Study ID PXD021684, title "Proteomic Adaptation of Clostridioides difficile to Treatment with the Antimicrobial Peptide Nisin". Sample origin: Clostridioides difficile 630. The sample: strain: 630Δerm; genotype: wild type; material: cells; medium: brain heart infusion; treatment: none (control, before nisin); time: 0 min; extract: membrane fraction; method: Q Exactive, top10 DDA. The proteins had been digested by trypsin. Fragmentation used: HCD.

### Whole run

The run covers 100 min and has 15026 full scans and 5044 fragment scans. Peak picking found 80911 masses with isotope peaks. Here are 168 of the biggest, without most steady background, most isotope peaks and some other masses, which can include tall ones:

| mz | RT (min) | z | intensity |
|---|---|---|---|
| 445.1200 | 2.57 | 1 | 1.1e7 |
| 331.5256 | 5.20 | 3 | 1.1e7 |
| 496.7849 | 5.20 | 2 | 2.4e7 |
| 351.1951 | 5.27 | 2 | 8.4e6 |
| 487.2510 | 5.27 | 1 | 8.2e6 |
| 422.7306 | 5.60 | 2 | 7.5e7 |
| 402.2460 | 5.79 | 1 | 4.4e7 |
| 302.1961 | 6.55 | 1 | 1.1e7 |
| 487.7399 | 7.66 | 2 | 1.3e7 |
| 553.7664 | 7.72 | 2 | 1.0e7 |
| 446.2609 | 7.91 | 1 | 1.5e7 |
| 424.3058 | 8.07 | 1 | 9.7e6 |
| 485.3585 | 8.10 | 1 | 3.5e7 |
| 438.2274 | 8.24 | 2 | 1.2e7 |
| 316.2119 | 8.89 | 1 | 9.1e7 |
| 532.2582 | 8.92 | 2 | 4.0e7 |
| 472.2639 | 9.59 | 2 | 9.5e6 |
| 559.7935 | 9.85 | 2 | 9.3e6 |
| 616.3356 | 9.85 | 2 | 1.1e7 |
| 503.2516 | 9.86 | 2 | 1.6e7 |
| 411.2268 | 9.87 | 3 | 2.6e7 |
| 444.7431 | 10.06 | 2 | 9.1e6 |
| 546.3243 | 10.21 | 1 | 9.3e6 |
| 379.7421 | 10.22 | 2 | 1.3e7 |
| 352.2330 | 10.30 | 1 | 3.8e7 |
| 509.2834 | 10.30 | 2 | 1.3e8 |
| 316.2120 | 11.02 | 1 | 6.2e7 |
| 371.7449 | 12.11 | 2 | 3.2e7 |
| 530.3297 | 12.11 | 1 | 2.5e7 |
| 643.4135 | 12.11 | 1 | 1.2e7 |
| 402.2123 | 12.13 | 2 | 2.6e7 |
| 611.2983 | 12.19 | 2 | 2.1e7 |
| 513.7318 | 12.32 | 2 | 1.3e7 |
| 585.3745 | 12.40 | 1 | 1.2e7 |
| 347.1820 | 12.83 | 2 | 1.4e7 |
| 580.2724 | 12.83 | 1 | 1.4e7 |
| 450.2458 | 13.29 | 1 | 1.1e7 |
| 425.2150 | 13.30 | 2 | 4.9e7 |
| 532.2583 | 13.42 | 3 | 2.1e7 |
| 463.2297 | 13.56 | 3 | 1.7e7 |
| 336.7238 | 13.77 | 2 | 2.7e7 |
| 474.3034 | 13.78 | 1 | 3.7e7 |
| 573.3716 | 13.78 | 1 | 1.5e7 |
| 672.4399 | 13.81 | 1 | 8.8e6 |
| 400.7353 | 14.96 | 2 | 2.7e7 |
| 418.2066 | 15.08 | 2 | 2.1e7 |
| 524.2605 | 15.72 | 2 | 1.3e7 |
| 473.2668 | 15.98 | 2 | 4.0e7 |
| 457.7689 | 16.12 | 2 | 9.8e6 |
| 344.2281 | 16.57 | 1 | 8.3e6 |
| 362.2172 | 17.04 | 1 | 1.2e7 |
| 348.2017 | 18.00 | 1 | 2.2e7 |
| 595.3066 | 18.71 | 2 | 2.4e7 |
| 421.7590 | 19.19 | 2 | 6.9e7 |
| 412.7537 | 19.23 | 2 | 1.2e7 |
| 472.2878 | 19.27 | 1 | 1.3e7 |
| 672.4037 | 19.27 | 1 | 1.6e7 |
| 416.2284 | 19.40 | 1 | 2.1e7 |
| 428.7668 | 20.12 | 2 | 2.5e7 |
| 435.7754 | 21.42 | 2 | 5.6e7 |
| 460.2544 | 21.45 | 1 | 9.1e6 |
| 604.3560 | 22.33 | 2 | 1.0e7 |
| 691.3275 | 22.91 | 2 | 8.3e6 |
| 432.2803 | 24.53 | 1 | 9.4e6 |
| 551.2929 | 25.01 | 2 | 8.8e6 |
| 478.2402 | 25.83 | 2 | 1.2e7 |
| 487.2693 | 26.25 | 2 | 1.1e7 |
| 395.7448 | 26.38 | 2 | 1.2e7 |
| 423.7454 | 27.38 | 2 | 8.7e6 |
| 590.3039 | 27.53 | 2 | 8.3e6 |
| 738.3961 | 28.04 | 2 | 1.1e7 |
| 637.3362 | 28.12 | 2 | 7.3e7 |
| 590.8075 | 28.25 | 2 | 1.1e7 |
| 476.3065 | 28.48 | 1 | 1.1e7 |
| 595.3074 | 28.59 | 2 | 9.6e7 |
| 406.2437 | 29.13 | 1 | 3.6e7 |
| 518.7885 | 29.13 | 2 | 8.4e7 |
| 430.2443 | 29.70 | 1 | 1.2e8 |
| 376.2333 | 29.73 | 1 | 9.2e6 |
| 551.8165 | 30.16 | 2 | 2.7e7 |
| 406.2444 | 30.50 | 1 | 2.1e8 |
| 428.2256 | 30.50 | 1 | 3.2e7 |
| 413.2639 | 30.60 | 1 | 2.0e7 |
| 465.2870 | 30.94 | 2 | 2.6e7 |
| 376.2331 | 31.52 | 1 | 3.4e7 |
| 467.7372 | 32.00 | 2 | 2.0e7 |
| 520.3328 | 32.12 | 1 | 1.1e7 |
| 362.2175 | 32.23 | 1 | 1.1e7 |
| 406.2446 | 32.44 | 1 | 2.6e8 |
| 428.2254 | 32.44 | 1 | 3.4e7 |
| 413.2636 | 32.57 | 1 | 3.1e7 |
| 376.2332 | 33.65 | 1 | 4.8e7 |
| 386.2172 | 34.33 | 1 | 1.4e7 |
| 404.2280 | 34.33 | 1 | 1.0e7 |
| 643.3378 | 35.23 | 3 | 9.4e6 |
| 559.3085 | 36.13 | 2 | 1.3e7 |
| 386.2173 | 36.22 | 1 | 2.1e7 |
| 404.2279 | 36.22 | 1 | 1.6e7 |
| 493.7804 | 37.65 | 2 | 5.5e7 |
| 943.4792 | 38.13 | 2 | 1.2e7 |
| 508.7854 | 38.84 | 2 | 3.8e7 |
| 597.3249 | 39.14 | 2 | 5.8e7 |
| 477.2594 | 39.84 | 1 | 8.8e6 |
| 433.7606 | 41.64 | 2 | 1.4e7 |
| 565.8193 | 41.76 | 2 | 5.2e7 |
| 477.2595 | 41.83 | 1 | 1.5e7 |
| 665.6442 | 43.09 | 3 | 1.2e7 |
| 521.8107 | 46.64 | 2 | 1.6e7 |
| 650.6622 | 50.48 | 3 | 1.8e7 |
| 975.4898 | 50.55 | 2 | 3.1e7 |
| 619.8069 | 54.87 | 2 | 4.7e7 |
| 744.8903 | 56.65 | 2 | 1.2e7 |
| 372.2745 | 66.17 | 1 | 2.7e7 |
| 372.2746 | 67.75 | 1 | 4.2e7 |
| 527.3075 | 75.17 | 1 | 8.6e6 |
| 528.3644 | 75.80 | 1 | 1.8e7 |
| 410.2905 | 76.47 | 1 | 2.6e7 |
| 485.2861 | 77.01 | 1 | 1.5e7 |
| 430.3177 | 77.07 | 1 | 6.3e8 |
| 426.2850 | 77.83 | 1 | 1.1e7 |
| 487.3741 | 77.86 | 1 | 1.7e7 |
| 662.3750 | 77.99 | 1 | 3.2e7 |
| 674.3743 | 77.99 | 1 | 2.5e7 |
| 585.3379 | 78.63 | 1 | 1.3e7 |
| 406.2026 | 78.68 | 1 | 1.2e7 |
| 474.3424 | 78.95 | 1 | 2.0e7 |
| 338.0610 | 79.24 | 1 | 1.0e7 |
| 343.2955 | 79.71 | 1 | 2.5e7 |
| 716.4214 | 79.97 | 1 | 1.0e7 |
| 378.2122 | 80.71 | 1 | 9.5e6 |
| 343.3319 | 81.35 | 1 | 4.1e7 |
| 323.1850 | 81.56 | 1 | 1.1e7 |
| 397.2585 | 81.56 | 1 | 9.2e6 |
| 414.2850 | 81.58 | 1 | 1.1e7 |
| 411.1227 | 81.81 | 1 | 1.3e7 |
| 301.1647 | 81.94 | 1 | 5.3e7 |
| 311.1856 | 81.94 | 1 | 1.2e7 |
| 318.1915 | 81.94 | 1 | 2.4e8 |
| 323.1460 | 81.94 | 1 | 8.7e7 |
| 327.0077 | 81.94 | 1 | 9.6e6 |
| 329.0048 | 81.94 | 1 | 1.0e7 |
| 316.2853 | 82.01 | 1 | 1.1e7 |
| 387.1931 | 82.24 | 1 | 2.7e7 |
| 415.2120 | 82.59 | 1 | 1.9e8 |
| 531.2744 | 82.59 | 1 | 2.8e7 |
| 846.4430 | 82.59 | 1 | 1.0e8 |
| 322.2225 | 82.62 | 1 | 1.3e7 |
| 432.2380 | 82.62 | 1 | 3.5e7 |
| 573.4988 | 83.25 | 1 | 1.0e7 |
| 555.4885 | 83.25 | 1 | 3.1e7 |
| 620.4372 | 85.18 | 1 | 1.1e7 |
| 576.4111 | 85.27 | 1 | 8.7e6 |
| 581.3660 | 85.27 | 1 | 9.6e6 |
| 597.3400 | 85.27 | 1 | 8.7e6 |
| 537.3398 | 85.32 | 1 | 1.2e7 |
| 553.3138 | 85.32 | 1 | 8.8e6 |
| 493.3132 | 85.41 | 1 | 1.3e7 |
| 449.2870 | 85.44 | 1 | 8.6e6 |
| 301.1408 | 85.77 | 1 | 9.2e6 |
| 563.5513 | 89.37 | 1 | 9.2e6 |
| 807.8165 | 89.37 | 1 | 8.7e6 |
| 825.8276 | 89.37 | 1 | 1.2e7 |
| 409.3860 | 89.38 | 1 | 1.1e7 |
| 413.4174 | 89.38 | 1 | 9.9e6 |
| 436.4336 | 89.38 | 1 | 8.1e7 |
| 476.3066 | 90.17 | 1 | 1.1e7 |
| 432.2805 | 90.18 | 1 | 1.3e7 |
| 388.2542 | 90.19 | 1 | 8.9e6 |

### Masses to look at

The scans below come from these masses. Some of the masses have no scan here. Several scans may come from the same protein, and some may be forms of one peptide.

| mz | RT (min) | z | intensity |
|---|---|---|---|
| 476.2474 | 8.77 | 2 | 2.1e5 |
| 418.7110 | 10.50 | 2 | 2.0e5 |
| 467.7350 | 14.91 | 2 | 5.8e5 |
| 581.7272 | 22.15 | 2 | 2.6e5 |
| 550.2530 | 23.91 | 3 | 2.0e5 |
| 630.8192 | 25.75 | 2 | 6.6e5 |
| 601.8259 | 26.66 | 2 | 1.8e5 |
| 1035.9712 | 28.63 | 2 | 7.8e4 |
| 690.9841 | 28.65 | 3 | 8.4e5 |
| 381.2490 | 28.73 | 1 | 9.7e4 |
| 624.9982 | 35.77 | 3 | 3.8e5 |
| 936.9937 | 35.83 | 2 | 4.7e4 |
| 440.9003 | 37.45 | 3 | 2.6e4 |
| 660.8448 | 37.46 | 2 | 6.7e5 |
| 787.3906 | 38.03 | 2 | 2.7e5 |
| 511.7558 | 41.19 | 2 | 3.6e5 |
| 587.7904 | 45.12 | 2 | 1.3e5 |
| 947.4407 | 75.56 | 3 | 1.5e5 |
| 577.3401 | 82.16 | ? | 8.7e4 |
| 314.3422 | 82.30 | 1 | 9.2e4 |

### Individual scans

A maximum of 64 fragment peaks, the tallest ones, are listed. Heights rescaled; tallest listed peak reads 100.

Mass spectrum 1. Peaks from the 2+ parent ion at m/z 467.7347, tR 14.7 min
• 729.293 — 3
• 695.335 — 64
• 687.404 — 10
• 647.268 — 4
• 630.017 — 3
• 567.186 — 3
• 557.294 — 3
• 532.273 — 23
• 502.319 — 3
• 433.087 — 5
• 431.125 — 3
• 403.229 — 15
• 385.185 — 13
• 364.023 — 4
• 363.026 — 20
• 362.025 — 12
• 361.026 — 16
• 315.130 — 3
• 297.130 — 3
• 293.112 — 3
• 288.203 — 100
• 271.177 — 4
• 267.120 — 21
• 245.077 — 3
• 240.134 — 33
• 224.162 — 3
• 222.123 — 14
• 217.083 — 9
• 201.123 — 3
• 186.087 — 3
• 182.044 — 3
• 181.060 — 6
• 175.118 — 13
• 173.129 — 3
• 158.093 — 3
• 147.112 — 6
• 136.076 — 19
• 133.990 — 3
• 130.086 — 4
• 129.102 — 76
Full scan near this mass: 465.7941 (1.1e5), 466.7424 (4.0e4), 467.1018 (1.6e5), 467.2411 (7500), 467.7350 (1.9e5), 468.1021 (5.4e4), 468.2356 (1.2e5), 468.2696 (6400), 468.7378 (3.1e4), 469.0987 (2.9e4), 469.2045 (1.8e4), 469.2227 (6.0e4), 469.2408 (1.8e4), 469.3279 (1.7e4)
Putative peptide: (pyro)-QKYEDLR
Estimated probability: 99%
Assignments: immonium Y 136.076, y1-NH3 158.093, y1 175.118, internal ED-CO 217.083, b2-H2O 222.123, b2 240.134, internal ED 245.077, y2-NH3 271.177, y2 288.203, internal YE 293.112, b5-H2O(2+) 315.130, b3-H2O 385.185, y3 403.229, y4 532.273, b5 647.268, y5 695.335

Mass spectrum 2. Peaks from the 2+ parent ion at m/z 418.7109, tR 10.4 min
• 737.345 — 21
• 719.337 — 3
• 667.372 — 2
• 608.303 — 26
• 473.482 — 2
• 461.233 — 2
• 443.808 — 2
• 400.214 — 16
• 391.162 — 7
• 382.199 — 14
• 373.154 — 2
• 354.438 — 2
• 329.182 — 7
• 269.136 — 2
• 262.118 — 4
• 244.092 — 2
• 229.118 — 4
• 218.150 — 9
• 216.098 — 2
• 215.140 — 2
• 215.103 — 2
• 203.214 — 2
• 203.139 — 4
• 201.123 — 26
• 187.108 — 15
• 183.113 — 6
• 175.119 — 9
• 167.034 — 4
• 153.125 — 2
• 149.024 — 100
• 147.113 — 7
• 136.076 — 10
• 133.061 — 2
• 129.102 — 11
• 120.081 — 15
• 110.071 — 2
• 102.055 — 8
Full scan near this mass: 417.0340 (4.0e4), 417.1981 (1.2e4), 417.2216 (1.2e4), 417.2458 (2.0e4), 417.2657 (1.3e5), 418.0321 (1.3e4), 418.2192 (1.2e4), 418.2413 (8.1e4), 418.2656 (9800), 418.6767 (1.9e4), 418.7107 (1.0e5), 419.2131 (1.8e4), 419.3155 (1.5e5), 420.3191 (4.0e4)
Putative peptide: VEFNEAK
Estimated probability: 99%
Assignments: immonium E 102.055, immonium F 120.081, y1-H2O 129.102, y1 147.113, a2 201.123, y2 218.150, b2 229.118, y3-H2O 329.182, internal EFN 391.162, y4 461.233, y5 608.303, y6-H2O 719.337, y6 737.345

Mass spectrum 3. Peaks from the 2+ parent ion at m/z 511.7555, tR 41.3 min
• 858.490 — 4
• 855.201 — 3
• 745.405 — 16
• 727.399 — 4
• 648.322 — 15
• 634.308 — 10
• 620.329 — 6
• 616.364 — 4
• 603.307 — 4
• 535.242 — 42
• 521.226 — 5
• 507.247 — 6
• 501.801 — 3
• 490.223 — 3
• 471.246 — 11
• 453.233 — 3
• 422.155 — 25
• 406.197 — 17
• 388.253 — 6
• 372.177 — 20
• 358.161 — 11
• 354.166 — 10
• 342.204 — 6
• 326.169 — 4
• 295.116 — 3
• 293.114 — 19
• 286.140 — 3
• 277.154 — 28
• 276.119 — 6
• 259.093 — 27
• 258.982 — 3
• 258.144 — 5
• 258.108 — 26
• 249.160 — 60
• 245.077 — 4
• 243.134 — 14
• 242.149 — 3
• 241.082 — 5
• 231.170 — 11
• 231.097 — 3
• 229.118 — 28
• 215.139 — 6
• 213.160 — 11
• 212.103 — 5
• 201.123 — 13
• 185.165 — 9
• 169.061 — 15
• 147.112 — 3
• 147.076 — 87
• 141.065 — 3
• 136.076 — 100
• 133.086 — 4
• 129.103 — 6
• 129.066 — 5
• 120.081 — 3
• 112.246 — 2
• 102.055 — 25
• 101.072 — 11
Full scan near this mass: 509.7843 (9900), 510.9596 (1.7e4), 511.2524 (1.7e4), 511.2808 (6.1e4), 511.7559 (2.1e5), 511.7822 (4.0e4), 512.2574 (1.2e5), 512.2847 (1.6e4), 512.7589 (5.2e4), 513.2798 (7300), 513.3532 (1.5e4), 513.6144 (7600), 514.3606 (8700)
Putative peptide: LYEEIVEGA
Estimated probability: 99%
Assignments: immonium E 102.055, y2-H2O 129.066, immonium Y 136.076, y2 147.076, internal IV-CO 185.165, internal VE-CO 201.123, internal IV 213.160, internal EI-CO 215.139, internal VE 229.118, internal EE-CO 231.097, internal EE-H2O 241.082, internal EI 243.134, a2 249.160, y3-H2O 258.108, internal EE 259.093, y3 276.119, b2 277.154, internal VEG 286.140, internal YE 293.114, internal EIV 342.204, internal EEI-H2O 354.166, internal EEI 372.177, b3 406.197, internal YEE 422.155, internal EEIV 471.246, a4 507.247, b4 535.242, a5 620.329, b5 648.322

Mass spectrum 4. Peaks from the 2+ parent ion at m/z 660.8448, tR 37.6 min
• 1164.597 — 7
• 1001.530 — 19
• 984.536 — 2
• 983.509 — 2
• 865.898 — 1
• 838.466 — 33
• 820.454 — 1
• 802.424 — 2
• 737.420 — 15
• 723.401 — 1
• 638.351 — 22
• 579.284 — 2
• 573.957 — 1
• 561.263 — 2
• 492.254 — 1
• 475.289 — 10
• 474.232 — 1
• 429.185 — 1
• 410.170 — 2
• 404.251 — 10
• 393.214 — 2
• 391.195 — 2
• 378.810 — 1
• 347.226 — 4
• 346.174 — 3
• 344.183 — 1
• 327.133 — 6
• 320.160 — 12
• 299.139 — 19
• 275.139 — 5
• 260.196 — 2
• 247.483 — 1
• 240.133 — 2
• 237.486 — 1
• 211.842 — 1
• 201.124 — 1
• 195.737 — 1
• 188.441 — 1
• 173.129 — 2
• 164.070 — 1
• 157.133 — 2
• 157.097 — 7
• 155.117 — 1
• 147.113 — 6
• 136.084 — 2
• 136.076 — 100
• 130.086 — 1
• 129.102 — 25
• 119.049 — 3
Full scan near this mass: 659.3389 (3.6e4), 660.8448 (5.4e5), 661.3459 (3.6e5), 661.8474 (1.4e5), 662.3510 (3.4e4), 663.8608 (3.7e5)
Putative peptide: GVYYTVYAGSLK
Estimated probability: 99%
Assignments: a2 129.102, y1-NH3 130.086, immonium Y 136.076, y1 147.113, b2 157.097, internal TV-CO 173.129, internal TV 201.124, y2 260.196, internal YY-CO 299.139, b3 320.160, internal YY 327.133, y3 347.226, internal VYAG 391.195, y4 404.251, y5 475.289, y6 638.351, y7 737.420, y8-H2O 820.454, y8 838.466, y9 1001.530, y10 1164.597

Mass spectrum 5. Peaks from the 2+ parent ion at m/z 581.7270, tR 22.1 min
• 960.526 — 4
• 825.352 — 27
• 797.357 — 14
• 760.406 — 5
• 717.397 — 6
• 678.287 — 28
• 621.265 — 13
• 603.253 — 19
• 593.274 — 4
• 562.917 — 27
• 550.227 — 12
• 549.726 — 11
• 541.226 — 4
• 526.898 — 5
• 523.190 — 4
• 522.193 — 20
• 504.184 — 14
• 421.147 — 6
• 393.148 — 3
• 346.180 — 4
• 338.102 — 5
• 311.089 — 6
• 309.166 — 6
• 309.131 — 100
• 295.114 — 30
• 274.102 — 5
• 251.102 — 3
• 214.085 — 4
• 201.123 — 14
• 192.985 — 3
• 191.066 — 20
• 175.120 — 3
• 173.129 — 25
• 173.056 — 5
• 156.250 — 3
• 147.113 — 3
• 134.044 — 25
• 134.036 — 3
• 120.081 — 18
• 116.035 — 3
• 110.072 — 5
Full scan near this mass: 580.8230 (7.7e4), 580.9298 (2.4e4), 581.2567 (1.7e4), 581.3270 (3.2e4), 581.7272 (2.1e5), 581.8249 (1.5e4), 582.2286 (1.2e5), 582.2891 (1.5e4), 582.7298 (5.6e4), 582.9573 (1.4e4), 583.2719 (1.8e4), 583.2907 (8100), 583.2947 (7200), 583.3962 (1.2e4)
Putative peptide: no reliable match

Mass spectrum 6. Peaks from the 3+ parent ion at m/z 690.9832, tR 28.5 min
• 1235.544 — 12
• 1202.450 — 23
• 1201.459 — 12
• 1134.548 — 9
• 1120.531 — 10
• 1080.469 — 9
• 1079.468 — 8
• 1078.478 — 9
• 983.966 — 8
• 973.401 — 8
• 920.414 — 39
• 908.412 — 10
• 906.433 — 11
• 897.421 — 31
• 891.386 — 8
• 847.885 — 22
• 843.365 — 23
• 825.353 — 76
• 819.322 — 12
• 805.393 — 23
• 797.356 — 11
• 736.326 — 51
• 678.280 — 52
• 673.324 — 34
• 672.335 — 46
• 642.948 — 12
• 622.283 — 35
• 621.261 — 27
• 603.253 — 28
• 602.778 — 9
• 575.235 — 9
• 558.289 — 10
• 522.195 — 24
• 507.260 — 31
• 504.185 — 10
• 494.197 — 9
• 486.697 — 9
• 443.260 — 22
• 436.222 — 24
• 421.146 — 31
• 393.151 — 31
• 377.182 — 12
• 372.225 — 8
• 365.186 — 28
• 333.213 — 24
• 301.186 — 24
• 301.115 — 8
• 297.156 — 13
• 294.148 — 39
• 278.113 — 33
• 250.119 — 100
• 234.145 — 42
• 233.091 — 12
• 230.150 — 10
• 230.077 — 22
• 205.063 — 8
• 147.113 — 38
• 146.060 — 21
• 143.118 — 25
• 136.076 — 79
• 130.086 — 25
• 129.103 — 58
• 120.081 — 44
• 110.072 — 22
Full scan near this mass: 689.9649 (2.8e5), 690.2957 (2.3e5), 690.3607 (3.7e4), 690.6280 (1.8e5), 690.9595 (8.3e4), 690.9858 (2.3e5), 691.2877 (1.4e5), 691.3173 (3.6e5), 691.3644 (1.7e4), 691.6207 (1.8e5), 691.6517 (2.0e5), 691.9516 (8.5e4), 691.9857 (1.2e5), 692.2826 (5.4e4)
Putative peptide: NYVSDKEDSLDDEEVVSK
Estimated probability: 99%
Assignments: y1-H2O 129.103, y1-NH3 130.086, immonium Y 136.076, y1 147.113, y2 234.145, a2 250.119, b2 278.113, y3 333.213, b3 377.182, y7 805.393, y15(2+) 847.885, y16(2+) 897.421, y8 920.414, y10 1120.531

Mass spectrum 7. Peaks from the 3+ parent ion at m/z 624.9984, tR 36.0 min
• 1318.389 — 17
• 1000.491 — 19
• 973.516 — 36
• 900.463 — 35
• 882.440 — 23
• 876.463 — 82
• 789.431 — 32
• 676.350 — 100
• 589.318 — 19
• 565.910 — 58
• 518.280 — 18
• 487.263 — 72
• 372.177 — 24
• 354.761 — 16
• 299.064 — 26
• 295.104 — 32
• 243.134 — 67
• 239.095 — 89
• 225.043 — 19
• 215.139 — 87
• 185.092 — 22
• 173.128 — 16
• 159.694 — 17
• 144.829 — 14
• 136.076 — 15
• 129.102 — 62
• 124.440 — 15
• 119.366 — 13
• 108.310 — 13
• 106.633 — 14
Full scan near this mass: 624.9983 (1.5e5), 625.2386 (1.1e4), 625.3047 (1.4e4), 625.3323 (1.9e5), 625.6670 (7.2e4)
Putative peptide: LEELKESAPSLSAEELK
Estimated probability: 99%
Assignments: y1-H2O 129.102, internal PS 185.092, a2 215.139, b2 243.134, b3 372.177, y9(2+) 487.263, y4 518.280, y5 589.318, y6 676.350, y7 789.431, y8 876.463, b8 900.463, y9 973.516

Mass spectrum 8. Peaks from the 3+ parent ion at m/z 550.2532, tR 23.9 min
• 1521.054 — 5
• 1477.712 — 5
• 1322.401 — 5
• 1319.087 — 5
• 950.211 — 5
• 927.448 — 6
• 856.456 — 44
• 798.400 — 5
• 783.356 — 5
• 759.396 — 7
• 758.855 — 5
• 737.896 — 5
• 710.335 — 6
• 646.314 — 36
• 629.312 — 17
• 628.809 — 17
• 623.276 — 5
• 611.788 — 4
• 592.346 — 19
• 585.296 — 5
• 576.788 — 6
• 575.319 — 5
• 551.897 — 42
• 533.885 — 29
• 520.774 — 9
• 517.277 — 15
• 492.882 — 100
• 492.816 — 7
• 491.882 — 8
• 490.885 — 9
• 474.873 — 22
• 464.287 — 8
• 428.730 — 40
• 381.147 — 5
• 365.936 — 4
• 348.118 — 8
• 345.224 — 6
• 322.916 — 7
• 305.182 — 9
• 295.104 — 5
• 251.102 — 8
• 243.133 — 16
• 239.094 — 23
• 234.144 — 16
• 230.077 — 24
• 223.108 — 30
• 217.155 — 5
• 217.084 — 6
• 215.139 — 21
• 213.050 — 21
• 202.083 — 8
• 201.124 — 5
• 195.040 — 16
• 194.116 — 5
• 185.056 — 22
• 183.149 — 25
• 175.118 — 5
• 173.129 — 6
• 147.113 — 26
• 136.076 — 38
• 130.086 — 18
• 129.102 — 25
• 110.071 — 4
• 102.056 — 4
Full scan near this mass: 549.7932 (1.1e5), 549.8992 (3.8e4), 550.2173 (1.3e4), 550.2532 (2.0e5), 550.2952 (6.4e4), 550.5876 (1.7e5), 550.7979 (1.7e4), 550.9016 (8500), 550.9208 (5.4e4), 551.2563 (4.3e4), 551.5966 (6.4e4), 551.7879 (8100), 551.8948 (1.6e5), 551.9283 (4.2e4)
Putative peptide: DNYSELENHEIASK
Estimated probability: 99%
Assignments: immonium E 102.056, immonium H 110.071, y1-H2O 129.102, y1-NH3 130.086, immonium Y 136.076, y1 147.113, y4-NH3(2+) 201.124, a2 202.083, b2-NH3 213.050, b2 230.077, y2 234.144, y3 305.182, y9(2+) 520.774, y10-NH3(2+) 576.788, y10(2+) 585.296, y11(2+) 628.809, y11(2+) 13C 629.312, y12(2+) 710.335, y13-NH3(2+) 758.855, y7 798.400, y8 927.448

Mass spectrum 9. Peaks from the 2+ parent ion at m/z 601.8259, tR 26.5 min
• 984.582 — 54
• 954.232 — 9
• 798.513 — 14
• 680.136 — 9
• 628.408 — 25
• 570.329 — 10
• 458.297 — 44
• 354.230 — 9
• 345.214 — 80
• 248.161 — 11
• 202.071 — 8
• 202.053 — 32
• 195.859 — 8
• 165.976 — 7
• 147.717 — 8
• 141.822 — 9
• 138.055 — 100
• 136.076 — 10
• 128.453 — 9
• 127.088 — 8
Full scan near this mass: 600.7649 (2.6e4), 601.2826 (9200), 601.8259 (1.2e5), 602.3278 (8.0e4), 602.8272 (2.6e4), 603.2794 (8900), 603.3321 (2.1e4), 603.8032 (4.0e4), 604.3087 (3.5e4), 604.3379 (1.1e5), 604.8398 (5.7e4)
Putative peptide: AM(ox)GEGIAVLPTK
Estimated probability: 99%
Assignments: y2 248.161, y3 345.214, y4 458.297, y6 628.408, y8 798.513, y10 984.582

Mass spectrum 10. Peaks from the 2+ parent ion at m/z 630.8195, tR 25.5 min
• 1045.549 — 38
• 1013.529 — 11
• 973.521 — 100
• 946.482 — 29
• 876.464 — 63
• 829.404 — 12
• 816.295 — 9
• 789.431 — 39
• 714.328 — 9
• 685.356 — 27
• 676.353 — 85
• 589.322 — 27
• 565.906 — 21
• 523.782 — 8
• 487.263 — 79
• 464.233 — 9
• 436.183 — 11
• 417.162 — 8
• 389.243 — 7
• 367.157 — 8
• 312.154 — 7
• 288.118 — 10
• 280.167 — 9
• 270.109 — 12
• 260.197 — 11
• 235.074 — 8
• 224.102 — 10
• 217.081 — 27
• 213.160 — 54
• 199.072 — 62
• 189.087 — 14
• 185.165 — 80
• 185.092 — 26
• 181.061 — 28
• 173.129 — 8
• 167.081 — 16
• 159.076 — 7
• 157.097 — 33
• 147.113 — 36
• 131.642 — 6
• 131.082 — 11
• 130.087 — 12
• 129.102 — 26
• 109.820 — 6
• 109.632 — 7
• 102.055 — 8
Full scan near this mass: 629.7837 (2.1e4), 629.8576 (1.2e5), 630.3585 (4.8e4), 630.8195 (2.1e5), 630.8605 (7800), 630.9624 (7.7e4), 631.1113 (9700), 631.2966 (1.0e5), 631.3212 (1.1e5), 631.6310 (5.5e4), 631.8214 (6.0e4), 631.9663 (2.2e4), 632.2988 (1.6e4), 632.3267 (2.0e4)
Relative to scan 7, the neutral mass is about 612.35 Da lighter. The peaks in common include scan 7's y5, y6, y7, y8, y9 and y9(2+). Shifted by that mass: that scan's b8 to 288.118 (b3 here).
Putative peptide: ESAPSLSAEELK
Estimated probability: 99%
Assignments: a1 102.055, y1-H2O 129.102, y1-NH3 130.087, internal SA-CO 131.082, y1 147.113, internal PS-CO 157.097, internal SA 159.076, internal PS-H2O 167.081, internal PS 185.092, a2 189.087, b2-H2O 199.072, b2 217.081, y2 260.197, b3-H2O 270.109, b3 288.118, b4-H2O 367.157, y3 389.243, internal SAEE 417.162, y9(2+) 487.263, y5 589.322, y6 676.353, y7 789.431, y8 876.464, y9 973.521

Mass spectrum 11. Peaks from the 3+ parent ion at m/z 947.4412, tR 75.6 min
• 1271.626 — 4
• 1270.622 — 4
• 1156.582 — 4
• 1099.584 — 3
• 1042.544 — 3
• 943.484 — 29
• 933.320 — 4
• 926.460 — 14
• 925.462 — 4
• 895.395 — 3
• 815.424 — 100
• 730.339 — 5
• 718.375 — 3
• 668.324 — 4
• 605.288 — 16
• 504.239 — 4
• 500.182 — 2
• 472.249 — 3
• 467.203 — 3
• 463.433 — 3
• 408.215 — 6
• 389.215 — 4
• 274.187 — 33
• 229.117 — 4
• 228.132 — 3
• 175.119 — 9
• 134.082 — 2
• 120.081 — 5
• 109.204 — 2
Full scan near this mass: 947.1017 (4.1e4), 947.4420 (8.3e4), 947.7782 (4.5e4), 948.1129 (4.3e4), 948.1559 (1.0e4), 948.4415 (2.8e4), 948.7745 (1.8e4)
Putative peptide: no reliable match

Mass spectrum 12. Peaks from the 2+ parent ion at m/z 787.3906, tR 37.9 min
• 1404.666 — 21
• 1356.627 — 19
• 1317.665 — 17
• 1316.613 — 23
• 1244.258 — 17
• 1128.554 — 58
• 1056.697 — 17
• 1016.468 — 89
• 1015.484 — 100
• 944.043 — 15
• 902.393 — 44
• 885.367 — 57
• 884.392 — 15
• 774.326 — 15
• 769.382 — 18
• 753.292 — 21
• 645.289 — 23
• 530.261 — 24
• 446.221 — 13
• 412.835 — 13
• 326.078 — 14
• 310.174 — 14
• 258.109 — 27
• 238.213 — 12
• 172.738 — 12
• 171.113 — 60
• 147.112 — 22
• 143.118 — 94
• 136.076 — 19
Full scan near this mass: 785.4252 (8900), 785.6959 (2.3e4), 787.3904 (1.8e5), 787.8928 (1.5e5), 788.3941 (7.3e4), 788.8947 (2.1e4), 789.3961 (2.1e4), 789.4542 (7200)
Putative peptide: GISSTIIQEN(deam)GYYK
Estimated probability: 99%
Assignments: immonium Y 136.076, a2 143.118, y1 147.112, b2 171.113, internal QE 258.109, y2 310.174, b5 446.221, y4 530.261, y5 645.289, y6 774.326, y7-H2O 884.392, y7-NH3 885.367, y7 902.393, y8 1015.484, y9 1128.554, y11 1316.613

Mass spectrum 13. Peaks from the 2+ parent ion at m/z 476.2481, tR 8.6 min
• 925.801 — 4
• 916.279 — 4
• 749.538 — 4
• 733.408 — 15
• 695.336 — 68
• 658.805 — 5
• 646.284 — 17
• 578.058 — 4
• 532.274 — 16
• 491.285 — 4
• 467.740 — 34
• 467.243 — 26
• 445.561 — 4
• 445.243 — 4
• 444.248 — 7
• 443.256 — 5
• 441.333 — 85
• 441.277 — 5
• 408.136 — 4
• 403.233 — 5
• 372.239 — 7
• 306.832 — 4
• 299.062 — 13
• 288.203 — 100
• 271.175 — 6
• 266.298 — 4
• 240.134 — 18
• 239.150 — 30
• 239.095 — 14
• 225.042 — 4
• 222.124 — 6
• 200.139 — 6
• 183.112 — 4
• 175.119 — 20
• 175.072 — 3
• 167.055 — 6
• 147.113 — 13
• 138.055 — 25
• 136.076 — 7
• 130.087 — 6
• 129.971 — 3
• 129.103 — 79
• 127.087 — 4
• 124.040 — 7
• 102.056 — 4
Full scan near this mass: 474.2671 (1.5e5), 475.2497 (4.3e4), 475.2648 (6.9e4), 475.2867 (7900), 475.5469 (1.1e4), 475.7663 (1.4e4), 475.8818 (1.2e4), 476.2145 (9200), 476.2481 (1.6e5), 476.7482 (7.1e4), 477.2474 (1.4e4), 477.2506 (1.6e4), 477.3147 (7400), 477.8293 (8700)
Compared with scan 1, this peptide measures about 17.03 Da heavier. Recurring here: that scan's y1, y2, y3, y4 and y5.
Putative peptide: QKYEDLR
Estimated probability: 98%
Assignments: immonium E 102.056, immonium Y 136.076, y1 175.119, b2-H2O 239.150, b2-NH3 240.134, y2-NH3 271.175, y2 288.203, y3 403.233, prec-H2O(2+) 467.243, prec-NH3(2+) 467.740, y4 532.274, b5-H2O 646.284, y5 695.336

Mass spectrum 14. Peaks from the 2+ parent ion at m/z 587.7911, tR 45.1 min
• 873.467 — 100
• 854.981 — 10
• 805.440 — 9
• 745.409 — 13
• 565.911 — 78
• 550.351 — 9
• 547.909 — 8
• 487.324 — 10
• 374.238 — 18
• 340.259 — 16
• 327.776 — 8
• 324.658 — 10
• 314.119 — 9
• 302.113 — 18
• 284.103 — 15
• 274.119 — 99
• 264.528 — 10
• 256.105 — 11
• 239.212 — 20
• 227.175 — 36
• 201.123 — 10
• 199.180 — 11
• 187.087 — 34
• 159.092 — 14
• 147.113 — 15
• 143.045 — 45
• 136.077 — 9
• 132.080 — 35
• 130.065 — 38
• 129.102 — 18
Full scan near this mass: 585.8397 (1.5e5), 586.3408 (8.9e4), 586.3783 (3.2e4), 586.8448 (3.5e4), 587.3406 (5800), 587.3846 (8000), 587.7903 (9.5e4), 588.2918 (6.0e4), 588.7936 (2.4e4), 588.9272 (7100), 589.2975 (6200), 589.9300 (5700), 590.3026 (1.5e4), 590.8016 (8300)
Putative peptide: DWGAEELNLK
Estimated probability: 90%
Assignments: y1-H2O 129.102, y1 147.113, immonium W 159.092, a2 274.119, b2-H2O 284.103, b2 302.113, y3 374.238, y4 487.324, y6 745.409, y8 873.467

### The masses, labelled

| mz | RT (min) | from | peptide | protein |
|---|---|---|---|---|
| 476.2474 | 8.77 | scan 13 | QKYEDLR | Sporulation protein (Q183F0) |
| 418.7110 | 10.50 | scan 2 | VEFNEAK | Sporulation protein (Q183F0) |
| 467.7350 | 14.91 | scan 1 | (pyro)-QKYEDLR | Sporulation protein (Q183F0) |
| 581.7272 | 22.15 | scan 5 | not assigned | - |
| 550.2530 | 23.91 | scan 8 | DNYSELENHEIASK | Sporulation protein (Q183F0) |
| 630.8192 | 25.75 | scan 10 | ESAPSLSAEELK | Sporulation protein (Q183F0) |
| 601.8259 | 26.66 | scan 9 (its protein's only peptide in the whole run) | AM(ox)GEGIAVLPTK | bglF1 (rests on one peptide) |
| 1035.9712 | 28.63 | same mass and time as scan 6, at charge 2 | NYVSDKEDSLDDEEVVSK | Sporulation protein (Q183F0) |
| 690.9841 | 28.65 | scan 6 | NYVSDKEDSLDDEEVVSK | Sporulation protein (Q183F0) |
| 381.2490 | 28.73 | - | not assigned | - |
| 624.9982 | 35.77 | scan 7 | LEELKESAPSLSAEELK | Sporulation protein (Q183F0) |
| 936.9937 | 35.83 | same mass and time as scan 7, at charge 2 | LEELKESAPSLSAEELK | Sporulation protein (Q183F0) |
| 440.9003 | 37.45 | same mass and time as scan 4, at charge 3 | GVYYTVYAGSLK | Sporulation protein (Q183F0) |
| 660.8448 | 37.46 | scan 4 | GVYYTVYAGSLK | Sporulation protein (Q183F0) |
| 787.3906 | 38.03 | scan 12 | GISSTIIQEN(deam)GYYK | Sporulation protein (Q183F0) |
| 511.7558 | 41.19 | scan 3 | LYEEIVEGA | Sporulation protein (Q183F0) |
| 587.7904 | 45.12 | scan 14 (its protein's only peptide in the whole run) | DWGAEELNLK | Lytic transglycosylase-like protein (Q18AY9) (rests on one peptide) |
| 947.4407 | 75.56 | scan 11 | not assigned | - |
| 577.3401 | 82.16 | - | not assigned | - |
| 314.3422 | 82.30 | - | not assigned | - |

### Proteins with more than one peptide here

- Scans 1, 2, 3, 4, 6, 7, 8, 10, 12 and 13: 9 peptides of Sporulation protein (CD630_27170, Q183F0). These scans cover residues 43-49, 363-376, 605-622, 718-729, 745-758, 797-820 and 839-847 of its 847 residues.